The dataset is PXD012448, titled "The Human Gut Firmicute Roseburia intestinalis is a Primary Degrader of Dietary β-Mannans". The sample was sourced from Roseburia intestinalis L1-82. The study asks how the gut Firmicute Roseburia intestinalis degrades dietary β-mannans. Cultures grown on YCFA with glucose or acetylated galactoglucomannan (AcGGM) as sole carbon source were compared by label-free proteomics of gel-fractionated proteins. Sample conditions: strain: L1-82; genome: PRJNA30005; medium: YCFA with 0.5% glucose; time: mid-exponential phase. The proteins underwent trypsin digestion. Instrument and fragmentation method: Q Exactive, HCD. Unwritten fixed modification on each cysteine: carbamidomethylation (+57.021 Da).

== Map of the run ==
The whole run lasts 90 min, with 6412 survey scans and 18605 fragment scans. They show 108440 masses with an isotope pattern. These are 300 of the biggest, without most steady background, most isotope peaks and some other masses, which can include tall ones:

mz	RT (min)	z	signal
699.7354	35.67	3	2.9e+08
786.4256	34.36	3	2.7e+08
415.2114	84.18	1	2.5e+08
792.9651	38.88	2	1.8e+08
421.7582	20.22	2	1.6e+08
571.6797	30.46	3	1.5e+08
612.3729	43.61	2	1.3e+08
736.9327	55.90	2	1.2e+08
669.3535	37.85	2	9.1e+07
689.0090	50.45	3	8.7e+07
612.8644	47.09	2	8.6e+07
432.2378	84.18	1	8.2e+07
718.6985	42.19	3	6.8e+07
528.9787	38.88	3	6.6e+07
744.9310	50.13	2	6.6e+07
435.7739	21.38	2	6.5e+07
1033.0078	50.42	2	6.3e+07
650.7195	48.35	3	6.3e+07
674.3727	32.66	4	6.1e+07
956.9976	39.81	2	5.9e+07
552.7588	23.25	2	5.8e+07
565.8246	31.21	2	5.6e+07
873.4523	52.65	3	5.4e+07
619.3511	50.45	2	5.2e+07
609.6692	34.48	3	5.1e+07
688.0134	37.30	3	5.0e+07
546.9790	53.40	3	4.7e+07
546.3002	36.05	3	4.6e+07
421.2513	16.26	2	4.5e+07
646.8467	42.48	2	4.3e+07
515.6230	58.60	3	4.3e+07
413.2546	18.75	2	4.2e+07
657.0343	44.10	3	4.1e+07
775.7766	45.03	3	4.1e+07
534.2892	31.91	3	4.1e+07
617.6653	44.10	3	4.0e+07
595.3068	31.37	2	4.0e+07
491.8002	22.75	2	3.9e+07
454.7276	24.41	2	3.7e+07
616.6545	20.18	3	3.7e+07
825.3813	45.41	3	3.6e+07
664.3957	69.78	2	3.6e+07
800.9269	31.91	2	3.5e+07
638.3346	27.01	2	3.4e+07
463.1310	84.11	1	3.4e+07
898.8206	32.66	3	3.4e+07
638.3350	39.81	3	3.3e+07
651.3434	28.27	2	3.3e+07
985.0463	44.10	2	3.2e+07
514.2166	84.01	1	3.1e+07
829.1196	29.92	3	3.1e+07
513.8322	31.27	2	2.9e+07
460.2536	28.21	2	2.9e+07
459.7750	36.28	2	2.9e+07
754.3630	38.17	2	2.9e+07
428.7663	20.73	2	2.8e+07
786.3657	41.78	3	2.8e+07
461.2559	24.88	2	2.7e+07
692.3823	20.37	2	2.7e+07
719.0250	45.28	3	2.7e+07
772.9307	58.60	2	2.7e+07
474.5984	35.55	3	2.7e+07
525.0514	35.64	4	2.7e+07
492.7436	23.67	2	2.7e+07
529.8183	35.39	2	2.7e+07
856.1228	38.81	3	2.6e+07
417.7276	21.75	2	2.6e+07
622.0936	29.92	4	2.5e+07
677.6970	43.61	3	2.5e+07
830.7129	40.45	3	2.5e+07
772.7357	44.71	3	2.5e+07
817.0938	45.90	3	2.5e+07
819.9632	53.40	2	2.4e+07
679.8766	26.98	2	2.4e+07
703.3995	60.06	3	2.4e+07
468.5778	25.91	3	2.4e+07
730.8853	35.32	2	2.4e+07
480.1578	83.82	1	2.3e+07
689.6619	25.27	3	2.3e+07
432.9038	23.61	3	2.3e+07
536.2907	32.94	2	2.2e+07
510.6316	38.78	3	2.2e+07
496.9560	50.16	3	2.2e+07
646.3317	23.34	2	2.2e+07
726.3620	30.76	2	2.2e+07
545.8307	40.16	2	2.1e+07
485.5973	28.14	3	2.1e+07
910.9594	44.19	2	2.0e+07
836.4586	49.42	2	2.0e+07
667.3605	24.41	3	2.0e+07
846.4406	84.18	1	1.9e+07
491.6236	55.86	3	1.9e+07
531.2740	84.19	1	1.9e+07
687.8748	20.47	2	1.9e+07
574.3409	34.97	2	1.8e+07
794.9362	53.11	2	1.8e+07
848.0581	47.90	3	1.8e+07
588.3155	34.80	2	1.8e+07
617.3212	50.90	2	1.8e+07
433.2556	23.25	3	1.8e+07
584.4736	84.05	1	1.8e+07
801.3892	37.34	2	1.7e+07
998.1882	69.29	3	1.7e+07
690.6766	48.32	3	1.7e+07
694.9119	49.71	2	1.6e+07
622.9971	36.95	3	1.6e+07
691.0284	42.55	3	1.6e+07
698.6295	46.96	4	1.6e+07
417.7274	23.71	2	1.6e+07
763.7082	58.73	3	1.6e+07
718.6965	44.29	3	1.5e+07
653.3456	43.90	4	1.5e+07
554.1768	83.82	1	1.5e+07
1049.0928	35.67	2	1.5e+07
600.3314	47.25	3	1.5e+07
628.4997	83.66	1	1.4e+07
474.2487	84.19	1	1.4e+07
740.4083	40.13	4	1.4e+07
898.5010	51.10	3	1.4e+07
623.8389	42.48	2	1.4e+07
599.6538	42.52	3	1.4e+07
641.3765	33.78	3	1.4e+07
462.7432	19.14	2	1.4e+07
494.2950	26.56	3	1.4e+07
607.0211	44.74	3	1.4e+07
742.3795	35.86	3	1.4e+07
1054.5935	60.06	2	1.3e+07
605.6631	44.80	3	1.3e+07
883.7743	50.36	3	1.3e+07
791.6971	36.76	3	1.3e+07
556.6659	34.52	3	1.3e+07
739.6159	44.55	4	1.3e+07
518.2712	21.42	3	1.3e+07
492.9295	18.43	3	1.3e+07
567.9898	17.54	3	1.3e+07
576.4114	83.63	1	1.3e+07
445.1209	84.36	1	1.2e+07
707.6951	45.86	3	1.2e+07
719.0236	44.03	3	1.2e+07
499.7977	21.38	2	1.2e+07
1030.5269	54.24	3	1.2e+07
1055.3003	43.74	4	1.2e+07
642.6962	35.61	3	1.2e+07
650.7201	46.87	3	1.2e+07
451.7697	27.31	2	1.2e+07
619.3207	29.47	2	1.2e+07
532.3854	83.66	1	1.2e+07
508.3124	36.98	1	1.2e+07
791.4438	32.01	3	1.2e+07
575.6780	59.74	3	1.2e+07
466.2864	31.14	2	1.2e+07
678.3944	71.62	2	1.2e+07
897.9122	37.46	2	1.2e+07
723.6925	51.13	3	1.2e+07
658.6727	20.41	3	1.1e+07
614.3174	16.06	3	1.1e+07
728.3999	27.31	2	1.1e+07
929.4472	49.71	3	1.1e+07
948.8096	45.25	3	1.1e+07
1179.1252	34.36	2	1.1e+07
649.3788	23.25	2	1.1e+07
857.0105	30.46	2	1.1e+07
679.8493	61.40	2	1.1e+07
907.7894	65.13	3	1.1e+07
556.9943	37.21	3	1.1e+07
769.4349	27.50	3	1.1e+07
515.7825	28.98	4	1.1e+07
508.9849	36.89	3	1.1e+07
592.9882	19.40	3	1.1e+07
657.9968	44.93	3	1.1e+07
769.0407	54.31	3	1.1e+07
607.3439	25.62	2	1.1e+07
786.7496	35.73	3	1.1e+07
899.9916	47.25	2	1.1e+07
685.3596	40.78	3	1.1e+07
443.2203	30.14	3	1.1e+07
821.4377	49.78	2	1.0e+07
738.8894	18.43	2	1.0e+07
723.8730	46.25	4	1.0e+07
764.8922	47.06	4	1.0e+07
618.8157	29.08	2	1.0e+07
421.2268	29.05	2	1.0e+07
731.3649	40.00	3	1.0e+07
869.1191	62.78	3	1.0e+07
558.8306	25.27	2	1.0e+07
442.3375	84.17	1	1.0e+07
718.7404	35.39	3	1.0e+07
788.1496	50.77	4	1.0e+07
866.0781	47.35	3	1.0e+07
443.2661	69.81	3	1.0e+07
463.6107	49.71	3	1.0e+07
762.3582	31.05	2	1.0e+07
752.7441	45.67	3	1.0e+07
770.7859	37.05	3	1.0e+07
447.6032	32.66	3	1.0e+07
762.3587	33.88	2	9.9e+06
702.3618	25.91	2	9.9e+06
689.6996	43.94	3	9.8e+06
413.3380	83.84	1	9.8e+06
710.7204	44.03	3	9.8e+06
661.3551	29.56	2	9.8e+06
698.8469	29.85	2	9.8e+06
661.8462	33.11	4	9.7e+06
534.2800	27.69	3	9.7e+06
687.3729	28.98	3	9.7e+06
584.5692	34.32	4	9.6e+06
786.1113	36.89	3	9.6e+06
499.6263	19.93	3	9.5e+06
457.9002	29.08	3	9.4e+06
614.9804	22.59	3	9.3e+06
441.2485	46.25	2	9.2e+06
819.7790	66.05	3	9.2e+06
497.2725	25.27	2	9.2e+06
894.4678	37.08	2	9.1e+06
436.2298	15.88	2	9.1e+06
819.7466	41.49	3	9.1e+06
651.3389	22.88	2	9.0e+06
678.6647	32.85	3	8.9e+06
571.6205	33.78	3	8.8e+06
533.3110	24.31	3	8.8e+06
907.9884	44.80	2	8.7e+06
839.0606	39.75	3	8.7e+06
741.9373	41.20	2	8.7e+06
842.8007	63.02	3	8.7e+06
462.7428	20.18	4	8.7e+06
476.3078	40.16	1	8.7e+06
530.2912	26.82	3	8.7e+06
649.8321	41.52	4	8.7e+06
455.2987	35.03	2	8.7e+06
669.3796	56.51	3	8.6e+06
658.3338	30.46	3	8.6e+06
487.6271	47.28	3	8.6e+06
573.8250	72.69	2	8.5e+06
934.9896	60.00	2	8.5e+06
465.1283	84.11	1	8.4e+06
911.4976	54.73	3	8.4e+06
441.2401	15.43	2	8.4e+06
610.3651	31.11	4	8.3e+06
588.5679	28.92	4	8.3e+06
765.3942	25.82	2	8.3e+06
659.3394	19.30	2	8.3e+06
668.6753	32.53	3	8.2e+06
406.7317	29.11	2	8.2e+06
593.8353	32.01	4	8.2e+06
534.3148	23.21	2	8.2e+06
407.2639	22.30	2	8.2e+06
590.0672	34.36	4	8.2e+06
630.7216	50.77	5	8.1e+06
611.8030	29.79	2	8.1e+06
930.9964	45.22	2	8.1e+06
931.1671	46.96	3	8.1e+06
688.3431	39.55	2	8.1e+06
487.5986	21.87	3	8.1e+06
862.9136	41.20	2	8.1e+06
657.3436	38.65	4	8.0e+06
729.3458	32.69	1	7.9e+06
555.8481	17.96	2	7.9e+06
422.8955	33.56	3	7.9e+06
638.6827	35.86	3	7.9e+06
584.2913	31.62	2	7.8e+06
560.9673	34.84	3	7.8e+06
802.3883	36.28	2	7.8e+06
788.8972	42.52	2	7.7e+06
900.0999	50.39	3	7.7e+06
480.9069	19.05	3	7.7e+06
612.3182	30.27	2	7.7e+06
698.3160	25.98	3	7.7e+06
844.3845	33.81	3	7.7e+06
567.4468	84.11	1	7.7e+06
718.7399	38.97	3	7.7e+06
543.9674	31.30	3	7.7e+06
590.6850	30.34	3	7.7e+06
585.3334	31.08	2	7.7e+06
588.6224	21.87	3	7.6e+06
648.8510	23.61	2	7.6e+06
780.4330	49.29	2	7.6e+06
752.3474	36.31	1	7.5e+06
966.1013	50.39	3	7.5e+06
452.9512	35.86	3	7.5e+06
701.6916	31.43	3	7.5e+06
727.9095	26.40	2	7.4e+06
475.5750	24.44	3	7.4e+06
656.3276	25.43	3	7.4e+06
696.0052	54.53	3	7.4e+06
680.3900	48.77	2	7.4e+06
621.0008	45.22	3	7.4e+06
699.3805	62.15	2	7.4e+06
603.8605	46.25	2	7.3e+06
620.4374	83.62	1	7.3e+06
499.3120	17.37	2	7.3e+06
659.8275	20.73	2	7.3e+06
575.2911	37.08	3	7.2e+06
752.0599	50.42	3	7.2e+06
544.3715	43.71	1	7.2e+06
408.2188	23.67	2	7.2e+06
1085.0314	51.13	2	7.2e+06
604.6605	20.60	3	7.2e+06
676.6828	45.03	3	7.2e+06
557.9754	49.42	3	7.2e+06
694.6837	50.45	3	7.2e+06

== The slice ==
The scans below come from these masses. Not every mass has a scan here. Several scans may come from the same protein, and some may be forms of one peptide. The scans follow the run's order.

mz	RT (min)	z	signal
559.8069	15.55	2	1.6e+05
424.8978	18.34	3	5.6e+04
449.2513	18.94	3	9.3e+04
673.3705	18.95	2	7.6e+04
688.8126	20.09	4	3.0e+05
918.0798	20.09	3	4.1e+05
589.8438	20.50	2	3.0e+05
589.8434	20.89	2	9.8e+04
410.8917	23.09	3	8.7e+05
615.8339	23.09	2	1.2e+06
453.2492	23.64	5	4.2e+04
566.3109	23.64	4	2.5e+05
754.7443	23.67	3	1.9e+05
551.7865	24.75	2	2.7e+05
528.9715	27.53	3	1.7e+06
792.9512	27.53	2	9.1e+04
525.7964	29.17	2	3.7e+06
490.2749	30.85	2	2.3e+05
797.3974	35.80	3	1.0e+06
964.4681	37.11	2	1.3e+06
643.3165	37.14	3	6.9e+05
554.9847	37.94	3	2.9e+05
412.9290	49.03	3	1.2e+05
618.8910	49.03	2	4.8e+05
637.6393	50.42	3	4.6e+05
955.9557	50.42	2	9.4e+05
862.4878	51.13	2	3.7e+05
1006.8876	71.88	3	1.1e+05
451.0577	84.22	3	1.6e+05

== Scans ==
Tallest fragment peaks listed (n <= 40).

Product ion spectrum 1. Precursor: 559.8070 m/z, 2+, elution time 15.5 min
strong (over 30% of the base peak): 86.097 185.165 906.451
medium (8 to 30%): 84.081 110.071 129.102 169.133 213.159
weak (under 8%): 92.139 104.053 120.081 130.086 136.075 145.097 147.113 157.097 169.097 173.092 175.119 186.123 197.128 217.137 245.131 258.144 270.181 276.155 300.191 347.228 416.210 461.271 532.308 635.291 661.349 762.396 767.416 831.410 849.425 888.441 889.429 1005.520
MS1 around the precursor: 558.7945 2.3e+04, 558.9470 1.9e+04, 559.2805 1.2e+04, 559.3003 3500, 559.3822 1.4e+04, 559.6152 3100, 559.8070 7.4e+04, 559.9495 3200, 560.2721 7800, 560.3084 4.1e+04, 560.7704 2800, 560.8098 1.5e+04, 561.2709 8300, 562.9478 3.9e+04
Best match: IVGSTEANSLK (99%)
Source protein: Transcription elongation factor GreA (greA, C7G5P5)
Peak annotations: imm K-NH3 (84.081), imm L/I (86.097), y1-H2O (129.102), y1-NH3 (130.086), y1 (147.113), int. VG (157.097), a2 (185.165), b2 (213.159), y5-NH3++ (258.144), b3 (270.181), y3 (347.228), y8-H2O++ (416.210), y4 (461.271), y5 (532.308), y6 (661.349), y7 (762.396), y8 (849.425), y9-H2O (888.441), y9-NH3 (889.429), y9 (906.451), y10 (1005.520)

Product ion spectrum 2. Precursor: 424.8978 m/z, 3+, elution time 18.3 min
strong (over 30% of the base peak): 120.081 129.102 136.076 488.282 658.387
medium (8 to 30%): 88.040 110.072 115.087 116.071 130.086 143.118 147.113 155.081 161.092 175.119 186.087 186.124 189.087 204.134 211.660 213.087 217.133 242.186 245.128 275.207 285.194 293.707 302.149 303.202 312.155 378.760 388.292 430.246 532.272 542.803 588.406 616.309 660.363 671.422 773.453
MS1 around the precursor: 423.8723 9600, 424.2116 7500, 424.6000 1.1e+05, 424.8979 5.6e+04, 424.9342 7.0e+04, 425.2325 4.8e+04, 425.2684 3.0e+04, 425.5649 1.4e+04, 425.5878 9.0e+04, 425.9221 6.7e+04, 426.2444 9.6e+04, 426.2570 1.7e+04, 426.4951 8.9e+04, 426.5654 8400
Best match: TSPDVIKEVER (90%)
Source protein: Flagellar motor switch protein FliG (fliG, C7GBW2)
Peak annotations: imm D (88.040), a2 (161.092), y1 (175.119), b2 (189.087), y4 (532.272), y9++ (542.803), y5 (660.363), y6 (773.453)
Likely interfering peptide: KKIPFGIGQVGK (3+), giving y1 (147.113), y2 (204.134), y3 (303.202), y5 (488.282), y7 (658.387), b6 (671.422)

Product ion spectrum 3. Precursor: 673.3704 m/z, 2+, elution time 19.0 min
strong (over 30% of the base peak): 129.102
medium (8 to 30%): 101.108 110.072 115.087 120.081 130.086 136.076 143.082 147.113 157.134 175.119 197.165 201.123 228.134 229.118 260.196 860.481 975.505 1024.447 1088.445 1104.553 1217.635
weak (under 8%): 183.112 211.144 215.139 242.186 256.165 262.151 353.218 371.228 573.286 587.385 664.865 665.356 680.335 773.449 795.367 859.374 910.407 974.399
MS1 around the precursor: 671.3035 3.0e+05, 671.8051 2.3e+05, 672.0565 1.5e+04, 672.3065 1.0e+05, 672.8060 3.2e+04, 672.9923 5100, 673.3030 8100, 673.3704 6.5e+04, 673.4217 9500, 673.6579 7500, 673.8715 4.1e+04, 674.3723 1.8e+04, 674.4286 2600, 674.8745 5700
Best match: KLEDSGEIVISR (99%)
Source protein: Flagellar motor switch protein FliG (fliG, C7GBW2)
Peak annotations: a1 (101.108), y1 (175.119), b2 (242.186), y2 (262.151), b3-H2O (353.218), b3 (371.228), b5 (573.286), y5 (587.385), y7 (773.449), y8 (860.481), y9 (975.505), y10 (1104.553), y11 (1217.635)

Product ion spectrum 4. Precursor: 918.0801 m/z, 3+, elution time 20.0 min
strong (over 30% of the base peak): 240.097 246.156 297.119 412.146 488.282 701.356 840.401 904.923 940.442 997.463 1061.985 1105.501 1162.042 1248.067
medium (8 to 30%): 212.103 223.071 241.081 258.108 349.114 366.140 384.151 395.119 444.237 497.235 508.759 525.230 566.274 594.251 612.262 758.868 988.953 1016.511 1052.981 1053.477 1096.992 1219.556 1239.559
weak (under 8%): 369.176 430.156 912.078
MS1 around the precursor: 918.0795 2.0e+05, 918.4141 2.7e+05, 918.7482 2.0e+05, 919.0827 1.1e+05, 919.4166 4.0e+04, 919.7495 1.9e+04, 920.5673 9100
Best match: EQGDLSENAEYDAAKDEQRDIEAR (99%)
Source protein: Transcription elongation factor GreA (greA, C7G5P5)
Peak annotations: b2-H2O (240.097), b2-NH3 (241.081), y2 (246.156), b2 (258.108), b3-H2O (297.119), b4-H2O (412.146), b4 (430.156), y7++ (444.237), y4 (488.282), y8++ (508.759), b5-H2O (525.230), y9++ (566.274), b6-H2O (612.262), y12++ (701.356), y13++ (758.868), y14++ (840.401), y15++ (904.923), prec-H2O+++ (912.078), y16++ (940.442), y17-NH3++ (988.953), y17++ (997.463), y8 (1016.511), y18-H2O++ (1052.981), y18-NH3++ (1053.477), y18++ (1061.985), y19-NH3++ (1096.992), y19++ (1105.501), y20++ (1162.042), y21++ (1219.556), y22-NH3++ (1239.559), y22++ (1248.067)

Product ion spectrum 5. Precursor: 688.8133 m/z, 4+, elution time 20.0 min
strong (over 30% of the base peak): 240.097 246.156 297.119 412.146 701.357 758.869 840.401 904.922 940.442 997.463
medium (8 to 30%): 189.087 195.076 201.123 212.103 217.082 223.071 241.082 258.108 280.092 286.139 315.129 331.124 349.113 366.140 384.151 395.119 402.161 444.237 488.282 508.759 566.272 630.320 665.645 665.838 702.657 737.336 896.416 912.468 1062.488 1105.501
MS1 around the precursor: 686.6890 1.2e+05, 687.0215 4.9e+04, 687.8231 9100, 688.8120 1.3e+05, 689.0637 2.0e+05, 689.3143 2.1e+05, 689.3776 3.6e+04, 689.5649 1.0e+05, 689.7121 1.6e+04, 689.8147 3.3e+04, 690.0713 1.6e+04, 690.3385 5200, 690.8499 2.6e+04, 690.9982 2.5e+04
The same neutral mass as scan 4, at another charge and at about the same time. Recurring here: that scan's y9++, y12++, y13++, y14++, y15++, y16++, y17++ and y19++.
Best match: EQGDLSENAEYDAAKDEQRDIEAR (99%)
Source protein: Transcription elongation factor GreA (greA, C7G5P5)
Peak annotations: int. SE-CO (189.087), int. LS (201.123), int. SE (217.082), b2-H2O (240.097), b2-NH3 (241.082), y2 (246.156), b2 (258.108), int. GDL (286.139), b3-H2O (297.119), b3 (315.129), int. SEN (331.124), int. SENA (402.161), b4-H2O (412.146), y7++ (444.237), y4 (488.282), y8++ (508.759), y9++ (566.272), y10++ (630.320), y11++ (665.838), y12++ (701.357), y19+++ (737.336), y13++ (758.869), y14++ (840.401), y15-NH3++ (896.416), y15++ (904.922), y16++ (940.442), y17++ (997.463), y19++ (1105.501)

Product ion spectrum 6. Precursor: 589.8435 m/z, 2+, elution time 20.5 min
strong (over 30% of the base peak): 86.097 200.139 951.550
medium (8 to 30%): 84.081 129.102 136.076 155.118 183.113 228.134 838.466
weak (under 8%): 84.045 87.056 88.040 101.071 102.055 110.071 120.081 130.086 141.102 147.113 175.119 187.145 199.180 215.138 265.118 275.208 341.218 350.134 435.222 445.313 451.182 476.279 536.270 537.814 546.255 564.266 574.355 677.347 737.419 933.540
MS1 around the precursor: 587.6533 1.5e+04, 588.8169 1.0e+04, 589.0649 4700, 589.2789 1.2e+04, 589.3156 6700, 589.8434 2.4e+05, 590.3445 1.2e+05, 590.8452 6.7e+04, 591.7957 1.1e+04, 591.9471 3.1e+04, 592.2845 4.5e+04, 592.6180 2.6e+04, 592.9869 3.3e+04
Best match: NILTYEGLKK (99%)
Source protein: Transcription elongation factor GreA (greA, C7G5P5)
Peak annotations: imm E-H2O (84.045), imm K-NH3 (84.081), imm L/I (86.097), a1 (87.056), imm E (102.055), y1-H2O (129.102), y1-NH3 (130.086), imm Y (136.076), y1 (147.113), int. LT-CO (187.145), a2 (200.139), int. LT (215.138), b2 (228.134), int. TY (265.118), y2 (275.208), b3 (341.218), int. YEG (350.134), y4 (445.313), int. TYEG (451.182), y8++ (476.279), y5 (574.355), y6 (737.419), y7 (838.466), y8-H2O (933.540), y8 (951.550)

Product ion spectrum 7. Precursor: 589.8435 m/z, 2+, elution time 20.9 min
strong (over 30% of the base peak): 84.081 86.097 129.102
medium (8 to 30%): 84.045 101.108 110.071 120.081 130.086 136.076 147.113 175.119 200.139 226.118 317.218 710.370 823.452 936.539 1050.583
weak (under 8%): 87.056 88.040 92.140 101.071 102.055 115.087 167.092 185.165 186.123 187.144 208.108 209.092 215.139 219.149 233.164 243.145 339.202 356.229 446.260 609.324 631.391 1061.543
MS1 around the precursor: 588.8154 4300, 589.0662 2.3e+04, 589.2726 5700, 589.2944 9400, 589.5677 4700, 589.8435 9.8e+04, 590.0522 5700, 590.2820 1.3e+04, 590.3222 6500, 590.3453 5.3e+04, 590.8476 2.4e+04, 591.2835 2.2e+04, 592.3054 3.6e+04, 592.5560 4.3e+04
Best match: KNILTYEGLK (99%)
Source protein: Transcription elongation factor GreA (greA, C7G5P5)
Peak annotations: imm E-H2O (84.045), imm K-NH3 (84.081), imm L/I (86.097), imm N (87.056), a1 (101.108), imm E (102.055), y1-H2O (129.102), y1-NH3 (130.086), imm Y (136.076), y1 (147.113), int. LT-CO (187.144), int. LT (215.139), b2-NH3 (226.118), b2 (243.145), y3 (317.218), b3-NH3 (339.202), b3 (356.229), y4 (446.260), y5 (609.324), y6 (710.370), y7 (823.452), y8 (936.539), y9 (1050.583)

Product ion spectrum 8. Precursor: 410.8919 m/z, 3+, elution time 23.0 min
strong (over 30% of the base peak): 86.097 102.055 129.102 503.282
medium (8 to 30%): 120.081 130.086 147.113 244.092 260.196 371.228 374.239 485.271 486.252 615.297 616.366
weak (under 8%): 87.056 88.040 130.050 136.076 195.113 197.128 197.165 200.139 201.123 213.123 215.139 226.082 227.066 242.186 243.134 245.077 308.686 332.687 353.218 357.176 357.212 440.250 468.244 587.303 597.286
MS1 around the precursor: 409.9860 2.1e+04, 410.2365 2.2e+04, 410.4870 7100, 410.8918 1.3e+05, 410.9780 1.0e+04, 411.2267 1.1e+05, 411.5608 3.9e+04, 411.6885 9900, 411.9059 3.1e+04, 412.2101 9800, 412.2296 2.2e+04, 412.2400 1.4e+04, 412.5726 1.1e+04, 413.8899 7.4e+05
Best match: KLEDELENLK (99%)
Source protein: Transcription elongation factor GreA (greA, C7G5P5)
Peak annotations: imm L/I (86.097), imm N (87.056), imm D (88.040), imm E (102.055), y1-H2O (129.102), y1-NH3 (130.086), y1 (147.113), int. LE-CO (215.139), int. EN-H2O (226.082), int. ED-H2O (227.066), b2 (242.186), int. LE (243.134), int. EN (244.092), int. ED (245.077), y2 (260.196), y5++ (308.686), b3-H2O (353.218), int. LEN (357.176), y3-NH3 (357.212), b3 (371.228), y3 (374.239), b4-H2O (468.244), y4-H2O (485.271), b4 (486.252), y4 (503.282), a5 (587.303), b5-H2O (597.286), b5 (615.297), y5 (616.366)

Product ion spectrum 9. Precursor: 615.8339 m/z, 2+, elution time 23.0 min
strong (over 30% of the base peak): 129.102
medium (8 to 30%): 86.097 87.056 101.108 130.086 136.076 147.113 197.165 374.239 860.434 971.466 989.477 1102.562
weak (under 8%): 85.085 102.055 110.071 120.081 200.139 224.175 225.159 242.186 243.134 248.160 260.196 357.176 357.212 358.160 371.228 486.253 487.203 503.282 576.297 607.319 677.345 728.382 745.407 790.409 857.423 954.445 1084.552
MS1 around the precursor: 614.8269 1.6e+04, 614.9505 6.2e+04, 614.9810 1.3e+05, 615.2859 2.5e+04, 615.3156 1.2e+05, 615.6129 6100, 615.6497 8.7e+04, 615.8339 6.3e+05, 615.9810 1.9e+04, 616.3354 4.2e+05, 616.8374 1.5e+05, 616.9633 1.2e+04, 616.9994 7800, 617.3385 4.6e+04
Same neutral mass as scan 8, in a different charge state and at about the same time. Recurring here: that scan's b2, b3, b4, y1, y2, y3 and y4.
Best match: KLEDELENLK (99%)
Source protein: Transcription elongation factor GreA (greA, C7G5P5)
Peak annotations: imm L/I (86.097), imm N (87.056), a1 (101.108), imm E (102.055), y1-H2O (129.102), y1-NH3 (130.086), y1 (147.113), b2-H2O (224.175), b2-NH3 (225.159), b2 (242.186), int. LE (243.134), y2 (260.196), int. LEN (357.176), y3-NH3 (357.212), int. LED (358.160), b3 (371.228), y3 (374.239), b4 (486.253), int. LEDE (487.203), y4 (503.282), prec-NH3++ (607.319), b6 (728.382), y6 (745.407), b7 (857.423), y7 (860.434), b8-NH3 (954.445), b8 (971.466), y8 (989.477), b9 (1084.552), y9 (1102.562)

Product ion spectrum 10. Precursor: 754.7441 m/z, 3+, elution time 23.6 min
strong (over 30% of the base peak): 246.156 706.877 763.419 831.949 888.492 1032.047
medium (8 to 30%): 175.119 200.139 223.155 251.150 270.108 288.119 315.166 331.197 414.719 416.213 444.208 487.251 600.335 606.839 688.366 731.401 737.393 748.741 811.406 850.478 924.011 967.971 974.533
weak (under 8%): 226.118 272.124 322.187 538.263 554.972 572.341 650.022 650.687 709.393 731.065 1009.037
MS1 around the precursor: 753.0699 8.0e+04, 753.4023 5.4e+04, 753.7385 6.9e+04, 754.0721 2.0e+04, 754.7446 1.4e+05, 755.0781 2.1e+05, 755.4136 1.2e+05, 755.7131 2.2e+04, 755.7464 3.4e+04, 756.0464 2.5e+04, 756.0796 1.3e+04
Best match: AKDTALHIAEITGIPAREEAR (99%)
Source protein: Phosphoglycerate mutase family protein (ROSINTL182_08632, C7GFC7)
Peak annotations: y1 (175.119), b2 (200.139), int. LH-CO (223.155), y2 (246.156), int. LH (251.150), int. DTA-H2O (270.108), int. DTA (288.119), b3 (315.166), int. ALH (322.187), y7++ (414.719), b4 (416.213), b5 (487.251), a6 (572.341), b6 (600.335), y11++ (606.839), y18+++ (650.022), y19+++ (688.366), y13++ (706.877), b14-NH3++ (709.393), y20+++ (731.065), y20+++ 13C (731.401), b7 (737.393), prec-H2O+++ (748.741), y14++ (763.419), y7-NH3 (811.406), y15++ (831.949), b8 (850.478), y16++ (888.492), y17++ (924.011), y18++ (974.533), b19++ (1009.037), y19++ (1032.047)

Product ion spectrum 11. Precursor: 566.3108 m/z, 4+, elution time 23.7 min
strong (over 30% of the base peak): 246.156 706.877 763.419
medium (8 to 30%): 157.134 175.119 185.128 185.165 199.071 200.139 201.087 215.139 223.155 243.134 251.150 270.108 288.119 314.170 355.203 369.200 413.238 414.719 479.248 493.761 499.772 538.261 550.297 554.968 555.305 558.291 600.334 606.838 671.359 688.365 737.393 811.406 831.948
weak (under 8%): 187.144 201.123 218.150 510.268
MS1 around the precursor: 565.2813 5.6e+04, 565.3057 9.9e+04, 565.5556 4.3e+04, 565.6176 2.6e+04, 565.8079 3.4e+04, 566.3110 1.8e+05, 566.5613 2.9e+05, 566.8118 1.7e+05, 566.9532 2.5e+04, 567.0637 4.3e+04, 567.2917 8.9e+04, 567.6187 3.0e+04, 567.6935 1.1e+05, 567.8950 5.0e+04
Same neutral mass as scan 10, in a different charge state and at about the same time. The peaks in common include scan 10's y1, y2, y7++, y11++, y13++, y14++, y15++ and y19+++.
Best match: AKDTALHIAEITGIPAREEAR (99%)
Source protein: Phosphoglycerate mutase family protein (ROSINTL182_08632, C7GFC7)
Peak annotations: int. AL-CO (157.134), y1 (175.119), int. AL (185.128), int. IT-CO (187.144), b2 (200.139), int. AE (201.087), int. IT (215.139), int. LH-CO (223.155), int. EI (243.134), y2 (246.156), int. LH (251.150), int. DTA-H2O (270.108), int. DTA (288.119), int. IAE (314.170), b7++ (369.200), y7++ (414.719), y9++ (499.772), y10++ (550.297), y15+++ (554.968), y15+++ 13C (555.305), b6 (600.334), y11++ (606.838), y12++ (671.359), y19+++ (688.365), y13++ (706.877), b7 (737.393), y14++ (763.419), y7-NH3 (811.406), y15++ (831.948)

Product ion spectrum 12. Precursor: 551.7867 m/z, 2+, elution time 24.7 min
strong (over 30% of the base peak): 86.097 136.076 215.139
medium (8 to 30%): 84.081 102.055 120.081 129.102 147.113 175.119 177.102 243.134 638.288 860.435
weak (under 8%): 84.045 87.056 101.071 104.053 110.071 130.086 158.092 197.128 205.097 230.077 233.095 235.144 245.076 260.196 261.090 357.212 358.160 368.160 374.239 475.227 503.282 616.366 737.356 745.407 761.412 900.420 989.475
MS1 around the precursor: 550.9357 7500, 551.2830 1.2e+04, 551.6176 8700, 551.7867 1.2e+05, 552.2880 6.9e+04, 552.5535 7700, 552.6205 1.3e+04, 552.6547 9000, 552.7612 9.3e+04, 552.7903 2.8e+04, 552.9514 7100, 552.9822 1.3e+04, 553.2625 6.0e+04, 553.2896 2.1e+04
Relative to scan 9, this peptide measures about 128.09 Da lighter. Shared peaks include scan 9's y1, y2, y3, y4, y6, y7 and y8. Shifted by that mass: that scan's b3 to 243.134 (b2 here), b4 to 358.160 (b3 here).
Best match: LEDELENLK (99%)
Source protein: Transcription elongation factor GreA (greA, C7G5P5)
Peak annotations: imm E-H2O (84.045), imm K-NH3 (84.081), imm L/I (86.097), imm N (87.056), imm E (102.055), y1-H2O (129.102), y1-NH3 (130.086), y1 (147.113), a2 (215.139), b2 (243.134), int. ED (245.076), y2 (260.196), y3-NH3 (357.212), b3 (358.160), y3 (374.239), y4 (503.282), y5 (616.366), y6 (745.407), y7 (860.435), y8 (989.475)
Likely interfering peptide: GFYVYNADR (2+), giving y1 (175.119), b2 (205.097), b3 (368.160), y4 (475.227), y5 (638.288), y6 (737.356), y7 (900.420)

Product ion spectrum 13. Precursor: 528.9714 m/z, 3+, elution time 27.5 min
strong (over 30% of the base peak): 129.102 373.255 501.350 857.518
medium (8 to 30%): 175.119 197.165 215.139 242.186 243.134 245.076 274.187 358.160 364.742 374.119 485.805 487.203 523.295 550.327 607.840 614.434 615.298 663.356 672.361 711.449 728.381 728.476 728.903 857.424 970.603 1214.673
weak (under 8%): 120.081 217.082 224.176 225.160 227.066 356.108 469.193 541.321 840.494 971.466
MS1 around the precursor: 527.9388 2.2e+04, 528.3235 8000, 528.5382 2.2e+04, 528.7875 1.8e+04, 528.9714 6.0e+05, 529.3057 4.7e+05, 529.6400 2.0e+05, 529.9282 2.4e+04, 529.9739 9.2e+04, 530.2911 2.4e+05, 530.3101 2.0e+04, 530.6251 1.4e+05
Relative to scan 8, this peptide measures about 354.24 Da heavier. The peaks in common include scan 8's b2 and b5. Shifted by that mass: that scan's y1 to 501.350 (y4 here), y2 to 614.434 (y5 here), y3 to 728.476 (y6 here), y4 to 857.518 (y7 here), y5 to 970.603 (y8 here).
Best match: KLEDELENLKVVR (99%)
Source protein: Transcription elongation factor GreA (greA, C7G5P5)
Peak annotations: y1 (175.119), int. LE-CO (215.139), int. ED-CO (217.082), b2-H2O (224.176), b2-NH3 (225.160), int. ED-H2O (227.066), b2 (242.186), int. LE (243.134), int. ED (245.076), y2 (274.187), int. EDE-H2O (356.108), int. LED (358.160), y6++ (364.742), y3 (373.255), int. EDE (374.119), y8++ (485.805), int. LEDE (487.203), y4 (501.350), prec-NH3+++ (523.295), y9-H2O++ (541.321), y9++ (550.327), y10++ (607.840), y5 (614.434), b5 (615.298), y11-H2O++ (663.356), y11++ (672.361), y6-NH3 (711.449), b6 (728.381), y6 (728.476), y12++ (728.903), y7-NH3 (840.494), b7 (857.424), y7 (857.518), y8 (970.603), b8 (971.466), y10 (1214.673)

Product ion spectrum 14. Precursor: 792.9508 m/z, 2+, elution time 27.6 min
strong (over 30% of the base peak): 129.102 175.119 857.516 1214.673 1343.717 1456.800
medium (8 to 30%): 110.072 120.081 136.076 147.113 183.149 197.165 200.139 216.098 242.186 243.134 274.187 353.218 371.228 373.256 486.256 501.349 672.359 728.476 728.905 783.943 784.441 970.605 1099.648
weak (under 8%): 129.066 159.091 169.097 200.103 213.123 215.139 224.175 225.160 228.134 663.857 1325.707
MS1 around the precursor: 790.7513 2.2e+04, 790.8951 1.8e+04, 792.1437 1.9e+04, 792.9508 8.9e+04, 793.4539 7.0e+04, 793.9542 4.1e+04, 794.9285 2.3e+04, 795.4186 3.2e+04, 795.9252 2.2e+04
The same neutral mass as scan 13, in a different charge state and at about the same time. Recurring here: that scan's y3, y4, y6, y7, y8, y10, y11++ and y12++.
Best match: KLEDELENLKVVR (99%)
Source protein: Transcription elongation factor GreA (greA, C7G5P5)
Peak annotations: y1 (175.119), int. NL-CO (200.139), int. LE-CO (215.139), b2-H2O (224.175), b2-NH3 (225.160), int. NL (228.134), b2 (242.186), int. LE (243.134), y2 (274.187), b3-H2O (353.218), b3 (371.228), y3 (373.256), b4 (486.256), y4 (501.349), y11++ (672.359), y6 (728.476), y12++ (728.905), prec-H2O++ (783.943), prec-NH3++ (784.441), y7 (857.516), y8 (970.605), y9 (1099.648), y10 (1214.673), y11-H2O (1325.707), y11 (1343.717), y12 (1456.800)

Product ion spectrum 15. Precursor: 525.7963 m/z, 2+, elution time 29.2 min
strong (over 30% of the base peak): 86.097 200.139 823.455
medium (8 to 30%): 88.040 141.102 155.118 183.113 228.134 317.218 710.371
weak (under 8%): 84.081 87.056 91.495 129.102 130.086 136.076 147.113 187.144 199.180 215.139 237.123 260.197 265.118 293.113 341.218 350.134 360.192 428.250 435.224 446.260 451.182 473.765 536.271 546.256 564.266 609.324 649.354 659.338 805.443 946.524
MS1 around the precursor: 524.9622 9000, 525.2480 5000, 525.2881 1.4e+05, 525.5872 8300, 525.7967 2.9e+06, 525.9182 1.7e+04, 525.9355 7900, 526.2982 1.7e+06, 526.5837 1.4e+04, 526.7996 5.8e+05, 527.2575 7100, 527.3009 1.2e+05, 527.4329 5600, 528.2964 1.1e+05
Relative to scan 6, this peptide measures about 128.09 Da lighter. Recurring here: scan 6's b2, b3 and y1. Shifted by that mass: scan 6's y4 to 317.218 (y3 here), y5 to 446.260 (y4 here), y6 to 609.324 (y5 here), y7 to 710.371 (y6 here), y8 to 823.455 (y7 here).
Best match: NILTYEGLK (99%)
Source protein: Transcription elongation factor GreA (greA, C7G5P5)
Peak annotations: imm K-NH3 (84.081), imm L/I (86.097), a1 (87.056), y1-H2O (129.102), y1-NH3 (130.086), imm Y (136.076), y1 (147.113), int. LT-CO (187.144), a2 (200.139), int. LT (215.139), b2 (228.134), int. TY-CO (237.123), y2 (260.197), int. TY (265.118), int. YE (293.113), y3 (317.218), b3 (341.218), int. YEG (350.134), y4-H2O (428.250), y4 (446.260), int. TYEG (451.182), y5 (609.324), y6 (710.371), y7-H2O (805.443), y7 (823.455)

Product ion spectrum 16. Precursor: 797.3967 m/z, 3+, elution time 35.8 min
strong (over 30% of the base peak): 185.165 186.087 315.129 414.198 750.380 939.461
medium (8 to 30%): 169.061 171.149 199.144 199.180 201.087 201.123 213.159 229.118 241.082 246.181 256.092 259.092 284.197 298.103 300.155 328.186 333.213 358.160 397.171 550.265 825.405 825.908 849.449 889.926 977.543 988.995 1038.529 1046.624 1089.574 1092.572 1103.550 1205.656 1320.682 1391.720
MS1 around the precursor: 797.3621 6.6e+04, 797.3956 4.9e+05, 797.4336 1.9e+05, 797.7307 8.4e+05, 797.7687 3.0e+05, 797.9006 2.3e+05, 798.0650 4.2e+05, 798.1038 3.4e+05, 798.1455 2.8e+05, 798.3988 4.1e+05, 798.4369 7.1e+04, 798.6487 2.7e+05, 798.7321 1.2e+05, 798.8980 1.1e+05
Best match: NAEVVVEEEADLDKVSIGCSVK (99%)
Source protein: Transcription elongation factor GreA (greA, C7G5P5)
Peak annotations: b2-NH3 (169.061), int. VV-CO (171.149), b2 (186.087), int. VV (199.144), int. AE (201.087), int. SI (201.123), int. EV (229.118), int. EE-H2O (241.082), y2 (246.181), int. EE (259.092), b3-NH3 (298.103), int. AEV (300.155), b3 (315.129), int. EVV (328.186), y3 (333.213), int. VEE (358.160), b4-NH3 (397.171), b4 (414.198), y5 (550.265), y7 (750.380), y15++ (825.405), y15++ 13C (825.908), y8 (849.449), y16++ (889.926), y17++ (939.461), y9 (977.543), y18++ (988.995), y19++ (1038.529), y10 (1092.572), y11 (1205.656), y12 (1320.682), y13 (1391.720)

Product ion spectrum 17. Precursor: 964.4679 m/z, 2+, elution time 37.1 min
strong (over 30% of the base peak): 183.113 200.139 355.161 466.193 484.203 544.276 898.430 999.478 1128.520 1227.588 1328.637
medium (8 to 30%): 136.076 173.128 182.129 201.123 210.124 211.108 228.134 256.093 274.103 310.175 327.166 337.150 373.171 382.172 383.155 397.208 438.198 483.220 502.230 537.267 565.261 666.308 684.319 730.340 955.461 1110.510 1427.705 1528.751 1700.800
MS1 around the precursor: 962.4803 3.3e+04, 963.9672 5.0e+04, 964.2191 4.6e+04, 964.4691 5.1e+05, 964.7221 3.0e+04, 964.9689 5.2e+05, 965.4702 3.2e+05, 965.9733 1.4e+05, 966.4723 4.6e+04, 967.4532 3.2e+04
Best match: QVGDTVTVETPAGEFSYK (99%)
Source protein: Transcription elongation factor GreA (greA, C7G5P5)
Peak annotations: imm Y (136.076), int. TV-CO (173.128), int. TV-H2O (183.113), a2 (200.139), int. TV (201.123), b2-H2O (210.124), b2-NH3 (211.108), b2 (228.134), int. GDT-H2O (256.093), int. GDT (274.103), y2 (310.175), int. TPAG (327.166), int. PAGE (355.161), int. VGDT (373.171), b4-H2O (382.172), b4-NH3 (383.155), y3 (397.208), b5-H2O (483.220), b5-NH3 (484.203), int. PAGEF (502.230), y4 (544.276), b7-NH3 (684.319), y6 (730.340), y8 (898.430), prec-H2O++ (955.461), y9 (999.478), y10 (1128.520), y11 (1227.588), y12 (1328.637), y13 (1427.705), y14 (1528.751), y16 (1700.800)

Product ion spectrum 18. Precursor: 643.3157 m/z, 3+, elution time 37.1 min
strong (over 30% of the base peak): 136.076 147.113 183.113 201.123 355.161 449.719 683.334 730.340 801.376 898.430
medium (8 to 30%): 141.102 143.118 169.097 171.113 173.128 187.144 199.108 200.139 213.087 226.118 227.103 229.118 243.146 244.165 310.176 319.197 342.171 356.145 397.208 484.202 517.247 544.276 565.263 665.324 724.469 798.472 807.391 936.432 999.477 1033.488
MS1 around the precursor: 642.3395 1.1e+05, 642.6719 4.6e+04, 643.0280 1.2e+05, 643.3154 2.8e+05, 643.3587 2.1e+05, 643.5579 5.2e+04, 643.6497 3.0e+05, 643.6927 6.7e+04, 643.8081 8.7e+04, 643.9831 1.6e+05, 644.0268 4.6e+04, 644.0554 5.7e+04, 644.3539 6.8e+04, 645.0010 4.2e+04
Same neutral mass as scan 17, in a different charge state and at about the same time. Recurring here: that scan's y2, y3, y4, y6, y8 and y9.
Best match: QVGDTVTVETPAGEFSYK (90%)
Source protein: Transcription elongation factor GreA (greA, C7G5P5)
Peak annotations: imm Y (136.076), int. PA-CO (141.102), y1 (147.113), int. PA (169.097), int. TV-CO (173.128), int. TV-H2O (183.113), y3++ (199.108), a2 (200.139), int. TV (201.123), int. PAG (226.118), int. VE (229.118), y2 (310.176), int. PAGE (355.161), y3 (397.208), y8++ (449.719), b5-NH3 (484.202), y4 (544.276), b7-H2O (683.334), y6 (730.340), y7 (801.376), y8 (898.430), y9 (999.477)

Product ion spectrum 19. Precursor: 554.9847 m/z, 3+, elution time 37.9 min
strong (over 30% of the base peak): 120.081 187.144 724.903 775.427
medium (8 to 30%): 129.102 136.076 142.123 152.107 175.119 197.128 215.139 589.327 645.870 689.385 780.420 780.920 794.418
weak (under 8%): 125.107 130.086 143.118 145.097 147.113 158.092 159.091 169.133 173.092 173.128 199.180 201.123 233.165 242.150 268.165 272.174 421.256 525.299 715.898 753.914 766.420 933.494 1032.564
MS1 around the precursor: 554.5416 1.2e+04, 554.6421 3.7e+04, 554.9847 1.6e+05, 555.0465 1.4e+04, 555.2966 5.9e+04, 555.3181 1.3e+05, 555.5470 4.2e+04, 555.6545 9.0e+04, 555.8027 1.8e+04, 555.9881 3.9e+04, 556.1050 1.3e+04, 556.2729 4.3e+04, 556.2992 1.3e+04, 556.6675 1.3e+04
Best match: LTASLQVRPFEFVR (99%)
Source protein: Flagellar motor switch protein FliG (fliG, C7GBW2)
Peak annotations: imm F (120.081), int. TA-CO (145.097), y1-NH3 (158.092), int. TA (173.092), int. SL-CO (173.128), y1 (175.119), a2 (187.144), b2-H2O (197.128), int. SL (201.123), b2 (215.139), int. LQ (242.150), b3-H2O (268.165), y3 (421.256), y8++ (525.299), y9++ (589.327), y10++ (645.870), y11++ (689.385), y12-H2O++ (715.898), y12++ (724.903), y13-H2O++ (766.420), y13++ (775.427), y6 (794.418), y7-NH3 (933.494), y8-NH3 (1032.564)

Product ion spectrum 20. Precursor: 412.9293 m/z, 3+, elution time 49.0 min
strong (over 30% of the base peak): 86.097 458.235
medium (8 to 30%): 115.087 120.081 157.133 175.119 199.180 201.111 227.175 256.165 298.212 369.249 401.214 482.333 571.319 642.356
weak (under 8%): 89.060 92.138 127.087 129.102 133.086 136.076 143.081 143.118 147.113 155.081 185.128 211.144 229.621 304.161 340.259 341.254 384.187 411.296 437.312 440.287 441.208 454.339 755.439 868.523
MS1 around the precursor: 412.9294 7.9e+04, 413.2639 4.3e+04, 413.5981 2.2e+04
Best match: AAILLIALGPER (99%)
Source protein: Flagellar motor switch protein FliG (fliG, C7GBW2)
Peak annotations: imm L/I (86.097), a2 (115.087), int. GP-CO (127.087), b2 (143.081), int. GP (155.081), int. AI-CO (157.133), y1 (175.119), int. AI (185.128), int. IL-CO (199.180), y3++ (201.111), int. IL (227.175), y4++ (229.621), b3 (256.165), int. AIL (298.212), y2 (304.161), int. ILL (340.259), a4 (341.254), b4 (369.249), y3-NH3 (384.187), y3 (401.214), int. AILL (411.296), y4-NH3 (441.208), a5 (454.339), y4 (458.235), b5 (482.333), y5 (571.319), y6 (642.356), y7 (755.439), y8 (868.523)

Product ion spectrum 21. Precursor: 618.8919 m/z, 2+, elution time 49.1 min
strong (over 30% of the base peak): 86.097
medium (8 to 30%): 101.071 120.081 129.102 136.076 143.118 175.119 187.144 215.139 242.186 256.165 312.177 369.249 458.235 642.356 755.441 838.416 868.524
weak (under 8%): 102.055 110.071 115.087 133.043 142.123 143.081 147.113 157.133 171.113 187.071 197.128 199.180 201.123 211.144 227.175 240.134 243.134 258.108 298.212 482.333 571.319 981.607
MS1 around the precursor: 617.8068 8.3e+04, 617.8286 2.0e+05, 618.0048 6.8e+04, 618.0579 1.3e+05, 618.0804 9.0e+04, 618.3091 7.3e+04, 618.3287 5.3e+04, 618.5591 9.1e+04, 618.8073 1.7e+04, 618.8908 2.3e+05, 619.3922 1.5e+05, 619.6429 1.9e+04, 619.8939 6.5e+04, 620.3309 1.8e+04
The same neutral mass as scan 20, at another charge and at about the same time. The peaks in common include that scan's b4, b5, y1, y4, y5, y6, y7 and y8.
Best match: AAILLIALGPER (99%)
Source protein: Flagellar motor switch protein FliG (fliG, C7GBW2)
Peak annotations: imm L/I (86.097), imm E (102.055), a2 (115.087), b2 (143.081), int. LG-CO (143.118), int. LG (171.113), y1 (175.119), int. IL-CO (199.180), int. IL (227.175), b3 (256.165), int. AIL (298.212), b4 (369.249), y4 (458.235), b5 (482.333), y5 (571.319), y6 (642.356), y7 (755.441), y8 (868.524), y9 (981.607)

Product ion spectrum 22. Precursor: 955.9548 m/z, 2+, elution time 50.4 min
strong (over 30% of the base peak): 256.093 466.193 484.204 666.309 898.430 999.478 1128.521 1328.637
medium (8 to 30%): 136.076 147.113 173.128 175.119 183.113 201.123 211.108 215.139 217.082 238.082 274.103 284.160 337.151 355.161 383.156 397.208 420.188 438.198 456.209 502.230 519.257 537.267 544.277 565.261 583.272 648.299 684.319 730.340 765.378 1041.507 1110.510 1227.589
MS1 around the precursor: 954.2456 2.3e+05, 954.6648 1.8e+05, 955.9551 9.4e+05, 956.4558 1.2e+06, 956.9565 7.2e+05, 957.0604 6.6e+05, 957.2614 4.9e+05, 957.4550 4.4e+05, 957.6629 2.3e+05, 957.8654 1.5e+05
Relative to scan 17, the neutral mass is about 17.03 Da lighter. Recurring here: that scan's y3, y4, y6, y8, y9, y10, y11 and y12. Shifted by that mass: that scan's b2 to 211.108.
Best match: [Gln->pyro-Glu]-QVGDTVTVETPAGEFSYK (99%)
Source protein: Transcription elongation factor GreA (greA, C7G5P5)
Peak annotations: imm Y (136.076), y1 (147.113), int. TV-CO (173.128), a2 (183.113), int. TV (201.123), b2 (211.108), int. DT (217.082), int. GDT-H2O (256.093), int. GDT (274.103), a4 (355.161), b4 (383.156), y3 (397.208), a5 (456.209), b5-H2O (466.193), b5 (484.204), int. PAGEF (502.230), y4 (544.277), b6-H2O (565.261), b6 (583.272), b7-H2O (666.309), b7 (684.319), y6 (730.340), b8-H2O (765.378), y8 (898.430), y9 (999.478), y10 (1128.521), y11 (1227.589), y12 (1328.637)

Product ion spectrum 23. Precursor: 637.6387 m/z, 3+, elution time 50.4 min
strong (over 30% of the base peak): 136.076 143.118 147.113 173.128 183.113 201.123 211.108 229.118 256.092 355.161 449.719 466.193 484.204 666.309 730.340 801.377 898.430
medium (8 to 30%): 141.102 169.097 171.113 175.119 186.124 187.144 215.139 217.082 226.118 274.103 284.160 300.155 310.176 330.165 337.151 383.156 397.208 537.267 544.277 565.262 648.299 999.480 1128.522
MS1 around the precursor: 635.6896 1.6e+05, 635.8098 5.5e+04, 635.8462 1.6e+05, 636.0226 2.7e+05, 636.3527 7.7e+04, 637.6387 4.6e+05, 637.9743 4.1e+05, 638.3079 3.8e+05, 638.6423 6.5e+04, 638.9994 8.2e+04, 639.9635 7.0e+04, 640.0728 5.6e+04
Same neutral mass as scan 22, at another charge and at about the same time. Shared peaks include that scan's b5, y1, y3, y4, y6, y8, y9 and y10.
Best match: [Gln->pyro-Glu]-QVGDTVTVETPAGEFSYK (99%)
Source protein: Transcription elongation factor GreA (greA, C7G5P5)
Peak annotations: imm Y (136.076), int. PA-CO (141.102), y1 (147.113), int. PA (169.097), int. TV-CO (173.128), a2 (183.113), int. TV (201.123), b2 (211.108), int. DT (217.082), int. PAG (226.118), int. VE (229.118), int. GDT-H2O (256.092), int. GDT (274.103), y2 (310.176), int. TVE (330.165), a4 (355.161), b4 (383.156), y3 (397.208), y8++ (449.719), b5-H2O (466.193), b5 (484.204), y4 (544.277), b6-H2O (565.262), b7-H2O (666.309), y6 (730.340), y7 (801.377), y8 (898.430), y9 (999.480), y10 (1128.522)

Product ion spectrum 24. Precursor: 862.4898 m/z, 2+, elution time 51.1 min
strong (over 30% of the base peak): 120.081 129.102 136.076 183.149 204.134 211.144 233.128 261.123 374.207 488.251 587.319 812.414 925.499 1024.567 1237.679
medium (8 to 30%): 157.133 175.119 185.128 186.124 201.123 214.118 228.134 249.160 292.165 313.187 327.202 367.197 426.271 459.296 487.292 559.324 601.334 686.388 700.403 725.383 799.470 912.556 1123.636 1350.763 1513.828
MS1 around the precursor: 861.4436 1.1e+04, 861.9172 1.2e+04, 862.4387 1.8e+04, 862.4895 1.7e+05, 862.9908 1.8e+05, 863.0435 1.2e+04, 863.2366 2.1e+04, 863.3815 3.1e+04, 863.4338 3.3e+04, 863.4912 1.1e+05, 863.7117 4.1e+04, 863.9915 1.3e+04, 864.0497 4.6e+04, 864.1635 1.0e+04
Best match: LPENVTAPVKKGNTAGK (55%)
Source protein: serine-type D-Ala-D-Ala carboxypeptidase (dacF, A0AAQ2UC23), if the peptide is right
Peak annotations: y1-H2O (129.102), a2 (183.149), y2-H2O (186.124), y2 (204.134), b2 (211.144), b7 (725.383), y15 (1513.828)

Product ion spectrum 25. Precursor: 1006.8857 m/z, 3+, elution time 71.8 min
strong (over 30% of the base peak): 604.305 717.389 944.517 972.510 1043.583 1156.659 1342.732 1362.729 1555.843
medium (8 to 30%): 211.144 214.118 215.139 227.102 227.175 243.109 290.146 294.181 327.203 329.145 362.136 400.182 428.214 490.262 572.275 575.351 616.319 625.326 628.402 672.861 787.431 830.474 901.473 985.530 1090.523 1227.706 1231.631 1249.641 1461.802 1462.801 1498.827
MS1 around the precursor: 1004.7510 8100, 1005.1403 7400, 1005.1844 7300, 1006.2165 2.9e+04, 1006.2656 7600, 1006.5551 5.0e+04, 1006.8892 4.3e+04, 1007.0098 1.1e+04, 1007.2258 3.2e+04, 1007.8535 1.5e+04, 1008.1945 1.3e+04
Best match: KLSSLVNQDYTIVGGVDAIVNILNTVDR via the M+2 peak (99%)
Source protein: Flagellar motor switch protein FliG (fliG, C7GBW2)
Peak annotations: int. VN (214.118), int. TI (215.139), int. IL (227.175), int. NQ (243.109), y2 (290.146), int. LVN (327.203), int. GGVD (329.145), y4 (490.262), y5 (604.305), b11-H2O++ (616.319), b11++ (625.326), b6 (628.402), b12-H2O++ (672.861), y6 (717.389), y7 (830.474), y8 (944.517), b9 (985.530), y9 (1043.583), y10 (1156.659), y11 (1227.706), b11-H2O (1231.631), b11 (1249.641), y12 (1342.732), b12 (1362.729), b13 (1461.802), b13 13C (1462.801), y14 (1498.827), y15 (1555.843)

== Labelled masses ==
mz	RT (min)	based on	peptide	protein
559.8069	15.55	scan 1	IVGSTEANSLK	greA
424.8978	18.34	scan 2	TSPDVIKEVER	fliG
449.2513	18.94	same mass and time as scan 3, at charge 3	KLEDSGEIVISR	fliG
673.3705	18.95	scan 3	KLEDSGEIVISR	fliG
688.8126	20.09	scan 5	EQGDLSENAEYDAAKDEQRDIEAR	greA
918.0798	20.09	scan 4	EQGDLSENAEYDAAKDEQRDIEAR	greA
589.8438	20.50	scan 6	NILTYEGLKK	greA
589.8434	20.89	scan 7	KNILTYEGLK	greA
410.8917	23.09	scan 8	KLEDELENLK	greA
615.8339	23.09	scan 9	KLEDELENLK	greA
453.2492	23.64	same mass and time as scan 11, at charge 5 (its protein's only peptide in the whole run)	AKDTALHIAEITGIPAREEAR	Phosphoglycerate mutase family protein (C7GFC7) (rests on one peptide)
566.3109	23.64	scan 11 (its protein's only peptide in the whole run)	AKDTALHIAEITGIPAREEAR	Phosphoglycerate mutase family protein (C7GFC7) (rests on one peptide)
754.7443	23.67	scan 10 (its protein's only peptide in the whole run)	AKDTALHIAEITGIPAREEAR	Phosphoglycerate mutase family protein (C7GFC7) (rests on one peptide)
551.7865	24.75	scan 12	LEDELENLK	greA
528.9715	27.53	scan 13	KLEDELENLKVVR	greA
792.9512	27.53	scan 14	KLEDELENLKVVR	greA
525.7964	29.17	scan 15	NILTYEGLK	greA
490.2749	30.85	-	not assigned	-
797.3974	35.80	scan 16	NAEVVVEEEADLDKVSIGCSVK	greA
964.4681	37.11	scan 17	QVGDTVTVETPAGEFSYK	greA
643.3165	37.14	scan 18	QVGDTVTVETPAGEFSYK	greA
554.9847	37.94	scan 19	LTASLQVRPFEFVR	fliG
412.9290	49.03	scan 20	AAILLIALGPER	fliG
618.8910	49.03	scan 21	AAILLIALGPER	fliG
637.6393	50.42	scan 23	[Gln->pyro-Glu]-QVGDTVTVETPAGEFSYK	greA
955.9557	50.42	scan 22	[Gln->pyro-Glu]-QVGDTVTVETPAGEFSYK	greA
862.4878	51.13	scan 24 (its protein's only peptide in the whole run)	LPENVTAPVKKGNTAGK (uncertain)	dacF, if the peptide is right (rests on one peptide)
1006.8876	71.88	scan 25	KLSSLVNQDYTIVGGVDAIVNILNTVDR via the M+2 peak	fliG
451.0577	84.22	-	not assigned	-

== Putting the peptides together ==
- Scans 1, 4, 5, 6, 7, 8, 9, 12, 13, 14, 15, 16, 17, 18, 22 and 23: 10 peptides of Transcription elongation factor GreA (greA, C7G5P5). These scans cover residues 4-26, 39-62, 72-93, 107-117 and 134-151 of its 159 residues.
- Scans 2, 3, 19, 20, 21 and 25: 5 peptides of Flagellar motor switch protein FliG (fliG, C7GBW2). These scans cover residues 14-25, 101-114, 170-180, 185-212 and 318-329 of its 337 residues.